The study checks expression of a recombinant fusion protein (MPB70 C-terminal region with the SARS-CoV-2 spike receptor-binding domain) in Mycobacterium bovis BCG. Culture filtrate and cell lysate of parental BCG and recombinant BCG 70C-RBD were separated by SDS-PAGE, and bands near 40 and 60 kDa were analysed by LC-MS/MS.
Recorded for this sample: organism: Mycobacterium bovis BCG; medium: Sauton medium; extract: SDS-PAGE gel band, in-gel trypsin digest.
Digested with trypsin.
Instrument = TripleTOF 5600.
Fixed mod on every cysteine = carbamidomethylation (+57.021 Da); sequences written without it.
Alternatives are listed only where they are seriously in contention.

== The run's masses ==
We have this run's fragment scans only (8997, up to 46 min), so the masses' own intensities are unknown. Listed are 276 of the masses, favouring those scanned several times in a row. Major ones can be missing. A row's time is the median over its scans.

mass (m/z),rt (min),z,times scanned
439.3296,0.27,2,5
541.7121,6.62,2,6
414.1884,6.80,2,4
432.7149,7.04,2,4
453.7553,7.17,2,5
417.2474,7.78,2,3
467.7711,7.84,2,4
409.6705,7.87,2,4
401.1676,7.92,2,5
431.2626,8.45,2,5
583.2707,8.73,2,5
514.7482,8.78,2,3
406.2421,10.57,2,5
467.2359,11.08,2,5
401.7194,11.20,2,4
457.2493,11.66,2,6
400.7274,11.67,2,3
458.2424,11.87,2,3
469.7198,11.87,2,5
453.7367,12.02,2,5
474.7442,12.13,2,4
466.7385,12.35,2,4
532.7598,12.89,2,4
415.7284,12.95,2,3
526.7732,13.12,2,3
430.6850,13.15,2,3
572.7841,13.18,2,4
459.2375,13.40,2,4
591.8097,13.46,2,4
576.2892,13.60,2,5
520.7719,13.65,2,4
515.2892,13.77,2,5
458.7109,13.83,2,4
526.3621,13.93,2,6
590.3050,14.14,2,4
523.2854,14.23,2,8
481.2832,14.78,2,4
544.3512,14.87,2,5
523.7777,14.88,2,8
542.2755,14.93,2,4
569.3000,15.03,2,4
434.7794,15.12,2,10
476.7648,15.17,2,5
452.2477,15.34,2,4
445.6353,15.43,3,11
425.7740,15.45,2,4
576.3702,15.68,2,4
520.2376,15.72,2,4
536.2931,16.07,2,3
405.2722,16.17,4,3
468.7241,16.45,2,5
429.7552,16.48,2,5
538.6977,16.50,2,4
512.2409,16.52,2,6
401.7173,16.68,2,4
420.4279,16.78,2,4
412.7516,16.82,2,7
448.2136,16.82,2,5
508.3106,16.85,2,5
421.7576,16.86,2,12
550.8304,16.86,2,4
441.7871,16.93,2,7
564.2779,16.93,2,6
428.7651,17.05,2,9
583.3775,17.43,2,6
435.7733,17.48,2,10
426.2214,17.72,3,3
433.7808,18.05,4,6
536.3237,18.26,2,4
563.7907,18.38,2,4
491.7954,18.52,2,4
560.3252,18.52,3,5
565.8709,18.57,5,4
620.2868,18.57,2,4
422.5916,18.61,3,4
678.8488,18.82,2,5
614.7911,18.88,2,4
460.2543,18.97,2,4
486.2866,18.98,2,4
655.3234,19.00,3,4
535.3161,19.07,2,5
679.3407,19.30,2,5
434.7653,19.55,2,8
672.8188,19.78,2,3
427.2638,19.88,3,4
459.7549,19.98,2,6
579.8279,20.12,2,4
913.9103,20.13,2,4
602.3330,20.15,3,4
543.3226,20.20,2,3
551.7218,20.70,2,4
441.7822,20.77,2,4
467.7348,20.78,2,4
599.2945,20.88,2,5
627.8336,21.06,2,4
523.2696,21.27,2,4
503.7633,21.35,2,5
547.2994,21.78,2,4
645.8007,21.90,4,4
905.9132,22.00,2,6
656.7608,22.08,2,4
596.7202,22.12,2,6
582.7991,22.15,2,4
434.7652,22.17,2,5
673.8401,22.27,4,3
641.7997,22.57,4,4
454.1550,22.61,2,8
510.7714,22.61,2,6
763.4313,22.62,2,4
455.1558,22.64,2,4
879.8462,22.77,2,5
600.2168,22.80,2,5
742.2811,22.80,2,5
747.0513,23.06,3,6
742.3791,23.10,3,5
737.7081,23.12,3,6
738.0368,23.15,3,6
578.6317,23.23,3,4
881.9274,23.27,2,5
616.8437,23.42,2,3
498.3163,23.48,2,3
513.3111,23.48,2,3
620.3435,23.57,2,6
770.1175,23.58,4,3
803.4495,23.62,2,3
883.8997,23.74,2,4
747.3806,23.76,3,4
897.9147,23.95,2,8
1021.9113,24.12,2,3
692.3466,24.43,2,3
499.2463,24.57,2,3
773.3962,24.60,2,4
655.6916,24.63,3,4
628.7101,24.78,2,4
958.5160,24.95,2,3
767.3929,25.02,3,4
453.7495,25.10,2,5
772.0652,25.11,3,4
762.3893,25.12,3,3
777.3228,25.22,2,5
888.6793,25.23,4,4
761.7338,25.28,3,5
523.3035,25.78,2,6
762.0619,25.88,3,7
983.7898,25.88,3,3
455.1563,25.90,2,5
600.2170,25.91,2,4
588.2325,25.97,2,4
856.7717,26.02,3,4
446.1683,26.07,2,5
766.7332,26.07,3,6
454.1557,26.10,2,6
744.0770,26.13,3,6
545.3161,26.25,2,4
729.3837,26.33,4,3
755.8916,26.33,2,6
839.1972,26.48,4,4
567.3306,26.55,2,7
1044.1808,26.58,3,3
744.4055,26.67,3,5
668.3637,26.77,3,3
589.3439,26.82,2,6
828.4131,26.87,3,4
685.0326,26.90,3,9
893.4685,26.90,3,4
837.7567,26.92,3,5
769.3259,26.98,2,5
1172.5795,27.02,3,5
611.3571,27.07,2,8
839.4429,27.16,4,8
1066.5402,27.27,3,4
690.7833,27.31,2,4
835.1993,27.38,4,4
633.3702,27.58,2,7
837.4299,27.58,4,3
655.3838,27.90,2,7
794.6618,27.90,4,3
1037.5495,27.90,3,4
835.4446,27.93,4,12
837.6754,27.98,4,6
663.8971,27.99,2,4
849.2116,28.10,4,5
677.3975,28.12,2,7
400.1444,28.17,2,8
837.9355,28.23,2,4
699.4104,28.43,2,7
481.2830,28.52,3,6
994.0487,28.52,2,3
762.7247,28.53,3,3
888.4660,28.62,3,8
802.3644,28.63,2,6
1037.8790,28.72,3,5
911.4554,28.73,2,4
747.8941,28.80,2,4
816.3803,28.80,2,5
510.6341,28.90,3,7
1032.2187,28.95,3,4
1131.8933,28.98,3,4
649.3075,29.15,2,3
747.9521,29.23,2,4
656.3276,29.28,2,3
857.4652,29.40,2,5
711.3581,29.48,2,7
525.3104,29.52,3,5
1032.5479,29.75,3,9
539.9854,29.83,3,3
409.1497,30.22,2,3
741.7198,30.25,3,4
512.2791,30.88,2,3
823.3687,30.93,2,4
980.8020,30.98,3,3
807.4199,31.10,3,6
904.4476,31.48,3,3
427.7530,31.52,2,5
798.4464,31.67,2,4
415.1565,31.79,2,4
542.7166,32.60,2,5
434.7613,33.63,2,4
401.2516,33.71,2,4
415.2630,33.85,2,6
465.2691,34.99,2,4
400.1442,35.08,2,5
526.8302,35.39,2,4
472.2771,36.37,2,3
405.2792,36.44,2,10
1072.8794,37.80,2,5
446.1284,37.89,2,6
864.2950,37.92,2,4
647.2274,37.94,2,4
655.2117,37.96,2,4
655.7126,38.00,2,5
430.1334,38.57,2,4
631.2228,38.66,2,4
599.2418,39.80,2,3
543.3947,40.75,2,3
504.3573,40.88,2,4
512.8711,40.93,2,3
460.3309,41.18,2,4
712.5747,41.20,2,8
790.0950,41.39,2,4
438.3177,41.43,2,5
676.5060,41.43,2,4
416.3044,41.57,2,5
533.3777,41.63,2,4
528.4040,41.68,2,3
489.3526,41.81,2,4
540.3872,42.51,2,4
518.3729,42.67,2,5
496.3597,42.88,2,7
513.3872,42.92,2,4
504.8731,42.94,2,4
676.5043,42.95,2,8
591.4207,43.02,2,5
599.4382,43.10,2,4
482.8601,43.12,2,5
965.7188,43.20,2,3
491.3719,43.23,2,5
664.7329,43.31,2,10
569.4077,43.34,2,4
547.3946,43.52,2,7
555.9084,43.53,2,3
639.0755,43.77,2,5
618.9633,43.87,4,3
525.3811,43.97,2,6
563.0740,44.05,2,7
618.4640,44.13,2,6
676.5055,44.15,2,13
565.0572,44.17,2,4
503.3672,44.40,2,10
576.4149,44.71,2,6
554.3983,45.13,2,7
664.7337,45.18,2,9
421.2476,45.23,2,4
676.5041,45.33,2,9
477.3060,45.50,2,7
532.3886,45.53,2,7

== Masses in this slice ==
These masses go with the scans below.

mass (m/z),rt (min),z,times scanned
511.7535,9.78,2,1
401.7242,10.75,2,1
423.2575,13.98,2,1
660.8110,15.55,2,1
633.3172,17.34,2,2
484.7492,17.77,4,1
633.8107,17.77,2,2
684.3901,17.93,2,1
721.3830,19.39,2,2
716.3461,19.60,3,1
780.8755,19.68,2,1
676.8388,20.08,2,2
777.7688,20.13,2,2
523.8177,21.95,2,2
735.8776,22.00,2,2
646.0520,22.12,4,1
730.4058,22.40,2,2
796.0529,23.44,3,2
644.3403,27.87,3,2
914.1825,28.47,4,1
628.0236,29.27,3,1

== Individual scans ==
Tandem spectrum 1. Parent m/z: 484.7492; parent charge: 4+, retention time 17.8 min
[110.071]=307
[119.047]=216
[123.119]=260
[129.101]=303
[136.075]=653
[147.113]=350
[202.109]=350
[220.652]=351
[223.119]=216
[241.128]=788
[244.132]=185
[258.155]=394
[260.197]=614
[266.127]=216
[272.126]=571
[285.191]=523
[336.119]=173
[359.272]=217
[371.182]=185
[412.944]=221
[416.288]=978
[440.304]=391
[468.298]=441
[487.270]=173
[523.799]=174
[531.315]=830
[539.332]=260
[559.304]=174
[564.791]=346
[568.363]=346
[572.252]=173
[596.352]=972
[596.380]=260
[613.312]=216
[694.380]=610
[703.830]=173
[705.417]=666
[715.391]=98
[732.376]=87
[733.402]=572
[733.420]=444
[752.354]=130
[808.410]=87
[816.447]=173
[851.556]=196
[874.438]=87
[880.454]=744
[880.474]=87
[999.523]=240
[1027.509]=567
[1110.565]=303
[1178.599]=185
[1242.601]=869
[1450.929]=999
Peptide call: TRPIAGHM(+15.99)FTNYDGVLK [98%]
Peak identities:
m/z 147.113: y1
m/z 260.197: y2
m/z 359.272: y3
m/z 416.288: y4
m/z 531.315: y5
m/z 694.380: y6
m/z 808.410: y7
m/z 258.155: b2
m/z 468.298: b4
m/z 539.332: b5
m/z 596.352: b6
m/z 733.402: b7
m/z 880.454: b8
m/z 1027.509: b9
m/z 564.791: b10²⁺
m/z 1242.601: b11
m/z 129.101: y1-H2O
m/z 241.128: b2-NH3
m/z 715.391: b7-H2O
m/z 816.447: b8-CH4SO
m/z 1110.565: b10-H2O
m/z 705.417: a7
m/z 999.523: a9
m/z 266.127: int(AGH)
m/z 272.126: int(DGV)
m/z 336.119: int(YDG)
m/z 110.071: imm H
m/z 136.075: imm Y

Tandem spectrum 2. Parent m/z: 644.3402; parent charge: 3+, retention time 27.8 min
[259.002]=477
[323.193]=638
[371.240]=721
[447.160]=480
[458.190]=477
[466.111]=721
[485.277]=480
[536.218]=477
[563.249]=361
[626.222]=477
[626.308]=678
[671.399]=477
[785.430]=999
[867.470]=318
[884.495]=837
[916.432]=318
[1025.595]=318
Peptide call: MAADFPTISLVNSVNPVR [90%]
Peak identities:
m/z 371.240: y3
m/z 785.430: y7
m/z 884.495: y8
m/z 536.218: b5
m/z 867.470: y8-NH3
m/z 916.432: b9-H2O

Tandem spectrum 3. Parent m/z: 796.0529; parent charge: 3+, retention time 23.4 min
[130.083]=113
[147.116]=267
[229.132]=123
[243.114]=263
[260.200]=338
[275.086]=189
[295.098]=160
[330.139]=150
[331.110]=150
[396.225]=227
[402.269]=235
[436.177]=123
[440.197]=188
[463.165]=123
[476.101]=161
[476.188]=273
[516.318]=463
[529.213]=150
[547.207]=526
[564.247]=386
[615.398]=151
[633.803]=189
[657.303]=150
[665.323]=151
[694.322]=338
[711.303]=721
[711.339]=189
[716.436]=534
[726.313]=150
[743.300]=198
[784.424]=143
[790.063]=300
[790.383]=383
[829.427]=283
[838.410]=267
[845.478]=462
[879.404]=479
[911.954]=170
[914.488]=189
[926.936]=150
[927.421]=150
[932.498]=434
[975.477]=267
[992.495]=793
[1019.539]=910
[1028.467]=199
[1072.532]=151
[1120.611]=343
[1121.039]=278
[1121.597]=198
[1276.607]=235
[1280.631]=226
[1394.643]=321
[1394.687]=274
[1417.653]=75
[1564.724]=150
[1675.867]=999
Peptide call: QNSYAFPAINCTSSETVNAAIK [98%]
Peak identities:
m/z 147.116: y1
m/z 260.200: y2
m/z 402.269: y4
m/z 516.318: y5
m/z 716.436: y7
m/z 845.478: y8
m/z 932.498: y9
m/z 1019.539: y10
m/z 1120.611: y11
m/z 1280.631: y12
m/z 1394.643: y13
m/z 1675.867: y16
m/z 838.410: y16²⁺
m/z 911.954: y17²⁺
m/z 1072.532: y20²⁺
m/z 243.114: b2
m/z 330.139: b3
m/z 564.247: b5
m/z 711.303: b6
m/z 879.404: b8
m/z 992.495: b9
m/z 914.488: y9-H2O
m/z 829.427: y16-H2O²⁺
m/z 1121.039: y21-NH3²⁺
m/z 476.188: b4-NH3
m/z 547.207: b5-NH3
m/z 975.477: b9-NH3
m/z 790.063: prec-H2O³⁺
m/z 790.383: prec-NH3³⁺
m/z 396.225: int(PAIN)
m/z 463.165: int(NCTS)
m/z 657.303: int(PAINCT)

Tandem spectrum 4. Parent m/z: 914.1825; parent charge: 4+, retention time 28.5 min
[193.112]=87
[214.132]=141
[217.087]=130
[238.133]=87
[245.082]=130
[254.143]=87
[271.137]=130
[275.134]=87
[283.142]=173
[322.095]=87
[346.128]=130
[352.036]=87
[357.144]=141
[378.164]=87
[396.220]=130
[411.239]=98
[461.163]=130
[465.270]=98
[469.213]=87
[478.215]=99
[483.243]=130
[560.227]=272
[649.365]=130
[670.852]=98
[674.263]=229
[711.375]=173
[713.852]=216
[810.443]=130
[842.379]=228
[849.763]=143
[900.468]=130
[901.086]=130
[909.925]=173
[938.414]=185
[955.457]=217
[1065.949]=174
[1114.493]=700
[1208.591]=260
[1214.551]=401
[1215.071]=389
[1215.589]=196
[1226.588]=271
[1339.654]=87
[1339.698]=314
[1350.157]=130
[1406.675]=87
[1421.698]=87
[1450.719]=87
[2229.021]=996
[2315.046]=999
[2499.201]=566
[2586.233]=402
Peptide call: DETDVNPAILSALSPNADENHDFFSGSGSSYVIGK [90%]
Peak identities:
m/z 810.443: y8
m/z 1114.493: y21²⁺
m/z 2315.046: y22
m/z 1214.551: y23²⁺
m/z 1350.157: y26²⁺
m/z 1406.675: y27²⁺
m/z 346.128: b3
m/z 560.227: b5
m/z 674.263: b6
m/z 1226.588: b12
m/z 1339.654: b13
m/z 649.365: y6-NH3
m/z 842.379: y16-H2O²⁺
m/z 938.414: b9-NH3
m/z 1208.591: b12-H2O
m/z 909.925: prec-NH3⁴⁺
m/z 283.142: int(NPA)

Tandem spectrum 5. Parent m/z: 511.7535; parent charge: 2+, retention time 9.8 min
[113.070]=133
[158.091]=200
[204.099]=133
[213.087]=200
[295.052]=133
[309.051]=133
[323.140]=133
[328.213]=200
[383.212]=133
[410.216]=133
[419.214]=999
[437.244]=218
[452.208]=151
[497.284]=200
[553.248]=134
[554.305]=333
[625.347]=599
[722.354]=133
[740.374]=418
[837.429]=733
Peptide call: NAPDAGPPQR [99%]
Peak identities:
m/z 497.284: y4
m/z 554.305: y5
m/z 625.347: y6
m/z 740.374: y7
m/z 837.429: y8
m/z 419.214: y8²⁺
m/z 722.354: y7-H2O
m/z 410.216: y8-H2O²⁺
m/z 158.091: a2
m/z 213.087: int(PD)

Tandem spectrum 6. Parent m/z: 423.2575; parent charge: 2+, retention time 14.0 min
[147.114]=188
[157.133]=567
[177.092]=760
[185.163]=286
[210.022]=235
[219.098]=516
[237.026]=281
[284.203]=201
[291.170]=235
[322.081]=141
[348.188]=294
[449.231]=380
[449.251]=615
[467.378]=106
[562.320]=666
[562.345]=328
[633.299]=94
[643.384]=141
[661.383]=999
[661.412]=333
Peptide call: AIVITGSGK [99%]
Peak identities:
m/z 147.114: y1
m/z 291.170: y3
m/z 348.188: y4
m/z 449.231: y5
m/z 562.320: y6
m/z 661.383: y7
m/z 643.384: y7-H2O
m/z 157.133: a2

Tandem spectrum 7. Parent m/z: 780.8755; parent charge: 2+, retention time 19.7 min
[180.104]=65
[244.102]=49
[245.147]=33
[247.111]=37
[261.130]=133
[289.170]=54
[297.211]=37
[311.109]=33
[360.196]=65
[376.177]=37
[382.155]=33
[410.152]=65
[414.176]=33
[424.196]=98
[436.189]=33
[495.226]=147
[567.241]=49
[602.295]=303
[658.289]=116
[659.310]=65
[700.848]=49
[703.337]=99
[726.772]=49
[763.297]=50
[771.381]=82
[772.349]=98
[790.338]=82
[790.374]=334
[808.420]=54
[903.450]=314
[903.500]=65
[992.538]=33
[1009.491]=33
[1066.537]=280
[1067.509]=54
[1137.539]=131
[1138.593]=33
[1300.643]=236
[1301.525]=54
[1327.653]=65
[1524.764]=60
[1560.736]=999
Peptide call: LM(+15.99)YAYISTPTDNR [99%]
Peak identities:
m/z 289.170: y2
m/z 602.295: y5
m/z 703.337: y6
m/z 790.374: y7
m/z 903.450: y8
m/z 1066.537: y9
m/z 1137.539: y10
m/z 1300.643: y11
m/z 261.130: b2
m/z 424.196: b3
m/z 495.226: b4
m/z 658.289: b5
m/z 771.381: b6
m/z 360.196: b3-CH4SO
m/z 772.349: prec-NH3²⁺
m/z 311.109: int(M(+15.99)Y)

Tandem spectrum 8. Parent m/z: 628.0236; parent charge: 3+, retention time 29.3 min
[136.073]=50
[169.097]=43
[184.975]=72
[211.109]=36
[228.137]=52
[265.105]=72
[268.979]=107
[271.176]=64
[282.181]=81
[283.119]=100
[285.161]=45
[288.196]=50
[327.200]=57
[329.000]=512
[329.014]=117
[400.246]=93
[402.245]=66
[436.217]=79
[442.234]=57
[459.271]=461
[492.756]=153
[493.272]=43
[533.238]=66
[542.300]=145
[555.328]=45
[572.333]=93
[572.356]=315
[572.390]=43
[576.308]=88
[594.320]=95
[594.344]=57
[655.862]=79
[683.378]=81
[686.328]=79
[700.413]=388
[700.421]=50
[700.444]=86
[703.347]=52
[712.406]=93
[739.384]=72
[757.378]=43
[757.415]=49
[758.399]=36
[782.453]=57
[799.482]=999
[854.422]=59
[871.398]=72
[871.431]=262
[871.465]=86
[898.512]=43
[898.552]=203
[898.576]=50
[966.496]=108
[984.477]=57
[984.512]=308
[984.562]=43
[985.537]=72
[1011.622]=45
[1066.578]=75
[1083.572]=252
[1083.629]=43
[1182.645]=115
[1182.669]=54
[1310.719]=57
Peptide call: PAIGPGTYNLVVQLGNLR [99%]
Peak identities:
m/z 402.245: y3
m/z 459.271: y4
m/z 572.356: y5
m/z 700.413: y6
m/z 799.482: y7
m/z 400.246: y7²⁺
m/z 898.552: y8
m/z 1011.622: y9
m/z 169.097: b2
m/z 282.181: b3
m/z 493.272: b6
m/z 594.320: b7
m/z 757.378: b8
m/z 871.431: b9
m/z 984.512: b10
m/z 1083.572: b11
m/z 1182.645: b12
m/z 1310.719: b13
m/z 271.176: y2-NH3
m/z 442.234: y4-NH3
m/z 555.328: y5-NH3
m/z 683.378: y6-NH3
m/z 782.453: y7-NH3
m/z 576.308: b7-H2O
m/z 739.384: b8-H2O
m/z 966.496: b10-H2O
m/z 327.200: int(NLV)
m/z 533.238: int(PGTYN)
m/z 136.073: imm Y

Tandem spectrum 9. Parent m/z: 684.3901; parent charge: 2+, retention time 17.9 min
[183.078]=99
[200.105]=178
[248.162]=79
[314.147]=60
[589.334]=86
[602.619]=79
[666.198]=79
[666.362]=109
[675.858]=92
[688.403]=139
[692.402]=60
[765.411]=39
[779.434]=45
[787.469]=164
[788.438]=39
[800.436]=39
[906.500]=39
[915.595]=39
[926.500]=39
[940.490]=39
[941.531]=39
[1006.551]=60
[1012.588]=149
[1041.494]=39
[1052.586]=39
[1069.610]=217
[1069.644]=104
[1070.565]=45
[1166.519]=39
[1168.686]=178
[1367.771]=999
Peptide call: AQVGPQVVNINTK [99%]
Peak identities:
m/z 248.162: y2
m/z 589.334: y5
m/z 688.403: y6
m/z 787.469: y7
m/z 1012.588: y9
m/z 1069.610: y10
m/z 1168.686: y11
m/z 200.105: b2
m/z 779.434: b8
m/z 1052.586: y10-NH3
m/z 183.078: b2-NH3
m/z 1367.771: prec

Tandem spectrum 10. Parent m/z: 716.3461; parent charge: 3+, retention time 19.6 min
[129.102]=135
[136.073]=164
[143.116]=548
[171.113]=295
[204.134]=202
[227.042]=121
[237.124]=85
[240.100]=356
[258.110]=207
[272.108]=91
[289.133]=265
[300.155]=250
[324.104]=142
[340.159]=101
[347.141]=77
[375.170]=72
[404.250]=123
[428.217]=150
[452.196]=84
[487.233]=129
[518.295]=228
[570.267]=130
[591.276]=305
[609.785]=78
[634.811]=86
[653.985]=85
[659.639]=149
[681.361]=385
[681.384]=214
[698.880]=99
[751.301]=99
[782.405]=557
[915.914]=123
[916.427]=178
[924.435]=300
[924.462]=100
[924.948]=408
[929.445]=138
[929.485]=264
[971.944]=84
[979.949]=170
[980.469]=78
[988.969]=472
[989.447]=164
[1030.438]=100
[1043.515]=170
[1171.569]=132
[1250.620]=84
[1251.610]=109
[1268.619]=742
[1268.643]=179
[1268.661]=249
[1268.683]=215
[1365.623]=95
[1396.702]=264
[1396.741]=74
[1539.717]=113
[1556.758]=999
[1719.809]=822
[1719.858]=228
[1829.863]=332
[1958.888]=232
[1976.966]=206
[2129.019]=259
Peptide call: GIEQYCKPGANFTYNSIGK [99%]
Peak identities:
m/z 204.134: y2
m/z 404.250: y4
m/z 518.295: y5
m/z 681.361: y6
m/z 782.405: y7
m/z 929.485: y8
m/z 1043.515: y9
m/z 1171.569: y11
m/z 1268.619: y12
m/z 634.811: y12²⁺
m/z 1396.741: y13
m/z 1556.758: y14
m/z 1719.809: y15
m/z 924.435: y16²⁺
m/z 988.969: y17²⁺
m/z 659.639: y17³⁺
m/z 171.113: b2
m/z 300.155: b3
m/z 428.217: b4
m/z 591.276: b5
m/z 751.301: b6
m/z 609.785: b11²⁺
m/z 1365.623: b12
m/z 915.914: b16²⁺
m/z 129.102: y1-H2O
m/z 1250.620: y12-H2O
m/z 1251.610: y12-NH3
m/z 1539.717: y14-NH3
m/z 1829.863: y16-H2O
m/z 1958.888: y17-H2O
m/z 979.949: y17-H2O²⁺
m/z 143.116: a2
m/z 240.100: int(EQ-H2O)
m/z 258.110: int(EQ)
m/z 289.133: int(CK)
m/z 324.104: int(YC)
m/z 340.159: int(PGAN)
m/z 452.196: int(YCK)
m/z 487.233: int(PGANF)
m/z 136.073: imm Y

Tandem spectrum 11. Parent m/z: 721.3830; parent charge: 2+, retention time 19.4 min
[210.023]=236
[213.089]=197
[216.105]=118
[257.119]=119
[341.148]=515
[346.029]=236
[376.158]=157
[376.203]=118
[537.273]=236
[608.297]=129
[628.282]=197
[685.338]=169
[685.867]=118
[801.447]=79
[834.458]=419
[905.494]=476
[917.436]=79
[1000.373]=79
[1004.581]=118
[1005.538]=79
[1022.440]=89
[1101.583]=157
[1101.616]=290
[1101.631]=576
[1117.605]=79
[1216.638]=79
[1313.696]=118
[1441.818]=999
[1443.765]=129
Peptide call: AGPDPVAITTESVGK [99%]
Peak identities:
m/z 834.458: y8
m/z 905.494: y9
m/z 1004.581: y10
m/z 1101.616: y11
m/z 1216.638: y12
m/z 1313.696: y13
m/z 685.867: y14²⁺
m/z 341.148: b4
m/z 537.273: b6
m/z 608.297: b7

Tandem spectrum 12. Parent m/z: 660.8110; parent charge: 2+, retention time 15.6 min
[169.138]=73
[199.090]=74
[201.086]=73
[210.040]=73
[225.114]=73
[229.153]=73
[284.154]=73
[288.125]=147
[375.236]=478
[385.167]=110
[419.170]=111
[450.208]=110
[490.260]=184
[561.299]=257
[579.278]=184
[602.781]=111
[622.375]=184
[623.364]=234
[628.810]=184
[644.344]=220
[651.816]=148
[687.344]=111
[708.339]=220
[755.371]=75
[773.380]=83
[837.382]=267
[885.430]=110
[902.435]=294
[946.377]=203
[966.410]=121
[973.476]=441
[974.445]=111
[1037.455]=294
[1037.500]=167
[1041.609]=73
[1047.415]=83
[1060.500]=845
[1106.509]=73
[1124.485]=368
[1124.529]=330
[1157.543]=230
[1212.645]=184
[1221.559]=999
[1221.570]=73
Peptide call: VPSAEEM(+15.99)ADSLR [99%]
Peak identities:
m/z 375.236: y3
m/z 490.260: y4
m/z 561.299: y5
m/z 708.339: y6
m/z 837.382: y7
m/z 966.410: y8
m/z 1037.455: y9
m/z 1124.485: y10
m/z 1221.559: y11
m/z 946.377: b9
m/z 773.380: y7-CH4SO
m/z 1157.543: y11-CH4SO
m/z 628.810: prec-CH4SO²⁺
m/z 651.816: prec-H2O²⁺

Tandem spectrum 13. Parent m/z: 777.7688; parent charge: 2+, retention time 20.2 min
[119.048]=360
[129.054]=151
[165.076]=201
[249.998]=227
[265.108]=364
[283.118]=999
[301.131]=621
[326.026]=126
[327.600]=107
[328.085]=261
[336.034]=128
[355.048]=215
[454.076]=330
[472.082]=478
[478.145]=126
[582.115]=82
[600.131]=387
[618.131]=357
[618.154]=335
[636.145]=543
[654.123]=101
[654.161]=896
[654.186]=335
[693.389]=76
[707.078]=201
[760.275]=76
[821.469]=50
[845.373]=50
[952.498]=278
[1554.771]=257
Peptide call: unknown

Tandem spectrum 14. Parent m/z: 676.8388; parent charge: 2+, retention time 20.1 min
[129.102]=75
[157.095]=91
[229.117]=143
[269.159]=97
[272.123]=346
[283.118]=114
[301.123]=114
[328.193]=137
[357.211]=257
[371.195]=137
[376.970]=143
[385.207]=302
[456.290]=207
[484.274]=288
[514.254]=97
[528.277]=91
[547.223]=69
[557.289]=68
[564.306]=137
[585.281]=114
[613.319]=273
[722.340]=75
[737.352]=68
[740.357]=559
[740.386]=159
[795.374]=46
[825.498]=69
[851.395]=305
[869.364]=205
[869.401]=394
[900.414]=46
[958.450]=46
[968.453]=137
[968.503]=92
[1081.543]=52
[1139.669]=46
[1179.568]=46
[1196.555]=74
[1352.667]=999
Peptide call: GVDLVEPDGTTIH [99%]
Peak identities:
m/z 269.159: y2
m/z 528.277: y5
m/z 740.357: y7
m/z 869.401: y8
m/z 968.453: y9
m/z 1081.543: y10
m/z 157.095: b2
m/z 272.123: b3
m/z 385.207: b4
m/z 484.274: b5
m/z 613.319: b6
m/z 722.340: y7-H2O
m/z 851.395: y8-H2O
m/z 1179.568: b12-H2O
m/z 129.102: a2
m/z 357.211: a4
m/z 1352.667: prec
m/z 229.117: int(DL)
m/z 585.281: int(PDGTTI)

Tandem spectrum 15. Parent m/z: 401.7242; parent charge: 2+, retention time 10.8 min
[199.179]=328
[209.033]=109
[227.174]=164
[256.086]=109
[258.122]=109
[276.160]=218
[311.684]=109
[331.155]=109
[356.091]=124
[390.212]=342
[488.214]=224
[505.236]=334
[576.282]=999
Peptide call: ILDAQSR [70%]
Peak identities:
m/z 390.212: y3
m/z 576.282: y5
m/z 227.174: b2
m/z 199.179: a2

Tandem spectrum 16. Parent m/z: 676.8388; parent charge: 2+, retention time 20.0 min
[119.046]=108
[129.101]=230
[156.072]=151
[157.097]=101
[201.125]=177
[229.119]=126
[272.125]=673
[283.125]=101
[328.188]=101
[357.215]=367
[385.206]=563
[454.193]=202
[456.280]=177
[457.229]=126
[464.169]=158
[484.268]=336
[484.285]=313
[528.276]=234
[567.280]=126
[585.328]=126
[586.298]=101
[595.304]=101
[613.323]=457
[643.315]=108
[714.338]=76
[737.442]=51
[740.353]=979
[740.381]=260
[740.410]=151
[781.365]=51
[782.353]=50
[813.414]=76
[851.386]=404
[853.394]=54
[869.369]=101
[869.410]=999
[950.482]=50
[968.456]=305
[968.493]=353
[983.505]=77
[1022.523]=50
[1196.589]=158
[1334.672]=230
Same precursor as scan 14 and at about the same time. The peaks in common include that scan's b3, b4, b5, b6, y5, y7, y8 and y9.
Peptide call: GVDLVEPDGTTIH [99%]
Peak identities:
m/z 528.276: y5
m/z 643.315: y6
m/z 740.353: y7
m/z 869.410: y8
m/z 968.456: y9
m/z 1196.589: y11
m/z 157.097: b2
m/z 272.125: b3
m/z 385.206: b4
m/z 484.268: b5
m/z 613.323: b6
m/z 851.386: y8-H2O
m/z 595.304: b6-H2O
m/z 129.101: a2
m/z 357.215: a4
m/z 456.280: a5
m/z 585.328: a6
m/z 201.125: int(DL-CO)
m/z 229.119: int(DL)
m/z 328.188: int(VDL)
m/z 457.229: int(DLVE)

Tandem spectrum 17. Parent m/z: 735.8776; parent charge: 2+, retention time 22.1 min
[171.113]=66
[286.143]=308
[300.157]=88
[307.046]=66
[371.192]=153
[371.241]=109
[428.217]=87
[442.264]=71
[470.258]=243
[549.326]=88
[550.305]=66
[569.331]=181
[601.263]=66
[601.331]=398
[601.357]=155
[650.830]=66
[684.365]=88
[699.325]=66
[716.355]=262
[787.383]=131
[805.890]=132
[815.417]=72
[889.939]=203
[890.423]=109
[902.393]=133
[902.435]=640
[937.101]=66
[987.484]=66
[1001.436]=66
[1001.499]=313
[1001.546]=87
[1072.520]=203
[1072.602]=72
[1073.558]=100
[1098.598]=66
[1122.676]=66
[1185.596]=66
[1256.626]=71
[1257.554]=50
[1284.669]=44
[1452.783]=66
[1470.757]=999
Peptide call: VADLAVDADPLSER [99%]
Peak identities:
m/z 601.331: y5
m/z 716.355: y6
m/z 787.383: y7
m/z 902.435: y8
m/z 1001.499: y9
m/z 1072.520: y10
m/z 1185.596: y11
m/z 650.830: y12²⁺
m/z 171.113: b2
m/z 286.143: b3
m/z 470.258: b5
m/z 569.331: b6
m/z 684.365: b7
m/z 699.325: y6-NH3
m/z 442.264: a5
m/z 300.157: int(ADL)
m/z 371.192: int(ADLA)

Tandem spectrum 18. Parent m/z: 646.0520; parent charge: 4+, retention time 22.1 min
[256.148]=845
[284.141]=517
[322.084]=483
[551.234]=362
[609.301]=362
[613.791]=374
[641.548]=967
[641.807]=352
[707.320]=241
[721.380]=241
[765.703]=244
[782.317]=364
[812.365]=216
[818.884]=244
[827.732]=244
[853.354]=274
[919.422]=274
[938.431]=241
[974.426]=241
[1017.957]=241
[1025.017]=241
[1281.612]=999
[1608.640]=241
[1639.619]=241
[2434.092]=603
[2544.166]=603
Peptide call: none found

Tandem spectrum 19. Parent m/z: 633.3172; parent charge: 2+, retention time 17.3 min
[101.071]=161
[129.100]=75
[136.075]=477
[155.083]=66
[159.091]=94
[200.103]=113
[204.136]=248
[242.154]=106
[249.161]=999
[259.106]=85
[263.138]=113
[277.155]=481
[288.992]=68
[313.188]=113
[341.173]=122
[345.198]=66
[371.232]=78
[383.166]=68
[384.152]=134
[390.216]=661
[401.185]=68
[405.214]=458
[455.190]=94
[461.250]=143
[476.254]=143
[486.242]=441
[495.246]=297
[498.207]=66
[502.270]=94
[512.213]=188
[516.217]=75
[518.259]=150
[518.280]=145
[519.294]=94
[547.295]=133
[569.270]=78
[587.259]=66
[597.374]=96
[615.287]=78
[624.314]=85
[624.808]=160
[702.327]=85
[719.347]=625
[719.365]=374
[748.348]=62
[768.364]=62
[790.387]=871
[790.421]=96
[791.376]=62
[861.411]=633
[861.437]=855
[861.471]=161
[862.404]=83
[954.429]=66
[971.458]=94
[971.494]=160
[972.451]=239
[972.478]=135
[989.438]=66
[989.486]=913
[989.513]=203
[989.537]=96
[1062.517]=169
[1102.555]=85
Peptide call: YLQAASNGAWGK [99%]
Peak identities:
m/z 204.136: y2
m/z 390.216: y3
m/z 461.250: y4
m/z 518.280: y5
m/z 719.347: y7
m/z 790.387: y8
m/z 861.411: y9
m/z 989.486: y10
m/z 495.246: y10²⁺
m/z 1102.555: y11
m/z 277.155: b2
m/z 405.214: b3
m/z 476.254: b4
m/z 547.295: b5
m/z 748.348: b7
m/z 1062.517: b10
m/z 615.287: y6-NH3
m/z 702.327: y7-NH3
m/z 971.458: y10-H2O
m/z 972.451: y10-NH3
m/z 486.242: y10-H2O²⁺
m/z 249.161: a2
m/z 519.294: a5
m/z 624.314: prec-H2O²⁺
m/z 624.808: prec-NH3²⁺
m/z 200.103: int(QA)
m/z 259.106: int(SNG)
m/z 313.188: int(LQA)
m/z 101.071: imm Q
m/z 136.075: imm Y
m/z 159.091: imm W

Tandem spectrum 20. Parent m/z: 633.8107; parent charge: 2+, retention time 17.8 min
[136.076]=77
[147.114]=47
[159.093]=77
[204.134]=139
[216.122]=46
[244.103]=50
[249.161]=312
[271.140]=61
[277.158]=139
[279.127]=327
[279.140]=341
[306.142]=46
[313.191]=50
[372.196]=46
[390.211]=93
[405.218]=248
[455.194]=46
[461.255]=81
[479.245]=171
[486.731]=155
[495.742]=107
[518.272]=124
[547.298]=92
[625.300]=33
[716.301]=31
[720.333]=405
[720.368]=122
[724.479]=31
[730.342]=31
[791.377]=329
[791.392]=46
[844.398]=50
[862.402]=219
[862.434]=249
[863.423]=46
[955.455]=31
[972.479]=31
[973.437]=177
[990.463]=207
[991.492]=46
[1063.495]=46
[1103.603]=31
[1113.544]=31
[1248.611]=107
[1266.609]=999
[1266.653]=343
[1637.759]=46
Compared with scan 19, the neutral mass is about 0.99 Da heavier. Recurring here: that scan's b2, b3, b5, y2, y3, y4 and y5. Shifted by that mass: that scan's b10 to 1063.495, y7 to 720.333, y8 to 791.377, y9 to 862.402, y10 to 990.463.
Peptide call: YLQAASN(+0.98)GAWGK [98%]
Peak identities:
m/z 147.114: y1
m/z 204.134: y2
m/z 390.211: y3
m/z 461.255: y4
m/z 518.272: y5
m/z 720.333: y7
m/z 791.377: y8
m/z 862.402: y9
m/z 990.463: y10
m/z 495.742: y10²⁺
m/z 277.158: b2
m/z 405.218: b3
m/z 547.298: b5
m/z 1063.495: b10
m/z 844.398: y9-H2O
m/z 972.479: y10-H2O
m/z 973.437: y10-NH3
m/z 486.731: y10-H2O²⁺
m/z 249.161: a2
m/z 625.300: prec-NH3²⁺
m/z 313.191: int(LQA)
m/z 136.076: imm Y
m/z 159.093: imm W

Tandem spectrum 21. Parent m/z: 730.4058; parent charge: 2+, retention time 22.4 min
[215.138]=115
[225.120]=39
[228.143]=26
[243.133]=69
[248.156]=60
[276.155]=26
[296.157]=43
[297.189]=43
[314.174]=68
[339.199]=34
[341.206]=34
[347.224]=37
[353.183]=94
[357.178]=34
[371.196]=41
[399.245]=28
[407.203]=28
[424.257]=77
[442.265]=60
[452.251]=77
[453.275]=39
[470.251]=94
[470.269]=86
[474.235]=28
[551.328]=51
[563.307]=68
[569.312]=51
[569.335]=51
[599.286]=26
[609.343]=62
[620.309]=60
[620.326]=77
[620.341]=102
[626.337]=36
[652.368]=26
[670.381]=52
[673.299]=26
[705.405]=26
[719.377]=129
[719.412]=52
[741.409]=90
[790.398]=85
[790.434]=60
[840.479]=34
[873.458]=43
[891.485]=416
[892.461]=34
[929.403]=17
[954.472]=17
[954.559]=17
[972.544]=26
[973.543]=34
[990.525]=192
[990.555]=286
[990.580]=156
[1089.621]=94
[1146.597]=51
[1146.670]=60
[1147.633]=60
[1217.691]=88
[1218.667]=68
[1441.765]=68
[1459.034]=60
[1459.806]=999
Peptide call: EIAGVVTAVGSEVTK [99%]
Peak identities:
m/z 248.156: y2
m/z 347.224: y3
m/z 563.307: y5
m/z 620.326: y6
m/z 790.434: y8
m/z 891.485: y9
m/z 990.555: y10
m/z 1089.621: y11
m/z 1217.691: y13
m/z 609.343: y13²⁺
m/z 243.133: b2
m/z 314.174: b3
m/z 371.196: b4
m/z 470.269: b5
m/z 569.335: b6
m/z 670.381: b7
m/z 741.409: b8
m/z 840.479: b9
m/z 873.458: y9-H2O
m/z 972.544: y10-H2O
m/z 973.543: y10-NH3
m/z 225.120: b2-H2O
m/z 296.157: b3-H2O
m/z 353.183: b4-H2O
m/z 452.251: b5-H2O
m/z 551.328: b6-H2O
m/z 652.368: b7-H2O
m/z 215.138: a2
m/z 1459.806: prec

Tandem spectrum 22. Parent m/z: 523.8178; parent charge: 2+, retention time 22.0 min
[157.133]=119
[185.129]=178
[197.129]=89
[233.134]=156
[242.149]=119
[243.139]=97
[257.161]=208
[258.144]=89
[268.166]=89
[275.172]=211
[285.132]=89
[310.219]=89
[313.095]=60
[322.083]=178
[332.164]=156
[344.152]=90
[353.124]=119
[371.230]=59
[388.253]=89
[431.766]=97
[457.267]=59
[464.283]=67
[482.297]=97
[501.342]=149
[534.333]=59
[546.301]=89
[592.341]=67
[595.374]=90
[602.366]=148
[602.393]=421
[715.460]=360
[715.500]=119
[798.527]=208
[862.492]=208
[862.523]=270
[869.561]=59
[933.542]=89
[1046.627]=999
Peptide call: LAM(+15.99)LTLLQK [99%]
Peak identities:
m/z 275.172: y2
m/z 388.253: y3
m/z 501.342: y4
m/z 602.393: y5
m/z 715.460: y6
m/z 862.492: y7
m/z 933.542: y8
m/z 185.129: b2
m/z 332.164: b3
m/z 546.301: b5
m/z 257.161: y2-H2O
m/z 258.144: y2-NH3
m/z 371.230: y3-NH3
m/z 268.166: b3-CH4SO
m/z 482.297: b5-CH4SO
m/z 157.133: a2
m/z 1046.627: prec

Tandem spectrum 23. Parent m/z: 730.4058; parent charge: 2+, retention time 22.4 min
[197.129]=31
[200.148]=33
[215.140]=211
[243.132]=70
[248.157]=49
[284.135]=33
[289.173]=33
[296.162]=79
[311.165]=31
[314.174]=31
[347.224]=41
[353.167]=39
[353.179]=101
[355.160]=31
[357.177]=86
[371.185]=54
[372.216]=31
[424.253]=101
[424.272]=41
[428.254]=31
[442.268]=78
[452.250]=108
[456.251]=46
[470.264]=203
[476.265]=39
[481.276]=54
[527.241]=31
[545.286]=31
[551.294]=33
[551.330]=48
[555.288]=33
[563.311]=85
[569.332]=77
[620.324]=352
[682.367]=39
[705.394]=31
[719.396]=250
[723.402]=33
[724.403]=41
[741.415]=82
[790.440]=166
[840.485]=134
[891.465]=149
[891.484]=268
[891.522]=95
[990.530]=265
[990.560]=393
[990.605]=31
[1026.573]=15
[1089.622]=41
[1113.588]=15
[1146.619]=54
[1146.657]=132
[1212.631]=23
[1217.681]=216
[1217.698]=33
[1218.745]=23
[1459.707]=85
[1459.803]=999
Same precursor as scan 21 and at about the same time. Shared peaks include scan 21's y3, y5, y6, y8, y9, y10, y11 and y13.
Peptide call: EIAGVVTAVGSEVTK [99%]
Peak identities:
m/z 248.157: y2
m/z 347.224: y3
m/z 476.265: y4
m/z 563.311: y5
m/z 620.324: y6
m/z 719.396: y7
m/z 790.440: y8
m/z 891.484: y9
m/z 990.560: y10
m/z 1089.622: y11
m/z 1146.619: y12
m/z 1217.681: y13
m/z 243.132: b2
m/z 314.174: b3
m/z 371.185: b4
m/z 470.264: b5
m/z 569.332: b6
m/z 741.415: b8
m/z 840.485: b9
m/z 1113.588: b12
m/z 1212.631: b13
m/z 545.286: y5-H2O
m/z 296.162: b3-H2O
m/z 353.179: b4-H2O
m/z 452.250: b5-H2O
m/z 551.330: b6-H2O
m/z 723.402: b8-H2O
m/z 215.140: a2
m/z 442.268: a5
m/z 1459.803: prec

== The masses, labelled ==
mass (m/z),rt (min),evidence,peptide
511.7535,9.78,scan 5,NAPDAGPPQR
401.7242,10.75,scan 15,ILDAQSR (uncertain)
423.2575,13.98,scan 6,AIVITGSGK
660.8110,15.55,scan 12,VPSAEEM(+15.99)ADSLR
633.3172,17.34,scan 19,YLQAASNGAWGK
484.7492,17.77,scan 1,TRPIAGHM(+15.99)FTNYDGVLK
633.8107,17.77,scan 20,YLQAASN(+0.98)GAWGK
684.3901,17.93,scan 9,AQVGPQVVNINTK
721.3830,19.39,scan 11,AGPDPVAITTESVGK
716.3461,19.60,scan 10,GIEQYCKPGANFTYNSIGK
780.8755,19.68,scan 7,LM(+15.99)YAYISTPTDNR
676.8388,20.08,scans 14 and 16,GVDLVEPDGTTIH
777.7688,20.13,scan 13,unassigned
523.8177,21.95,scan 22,LAM(+15.99)LTLLQK
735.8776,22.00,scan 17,VADLAVDADPLSER
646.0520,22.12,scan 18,unassigned
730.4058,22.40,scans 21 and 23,EIAGVVTAVGSEVTK
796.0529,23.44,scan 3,QNSYAFPAINCTSSETVNAAIK
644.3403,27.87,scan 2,MAADFPTISLVNSVNPVR
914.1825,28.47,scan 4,DETDVNPAILSALSPNADENHDFFSGSGSSYVIGK
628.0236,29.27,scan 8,PAIGPGTYNLVVQLGNLR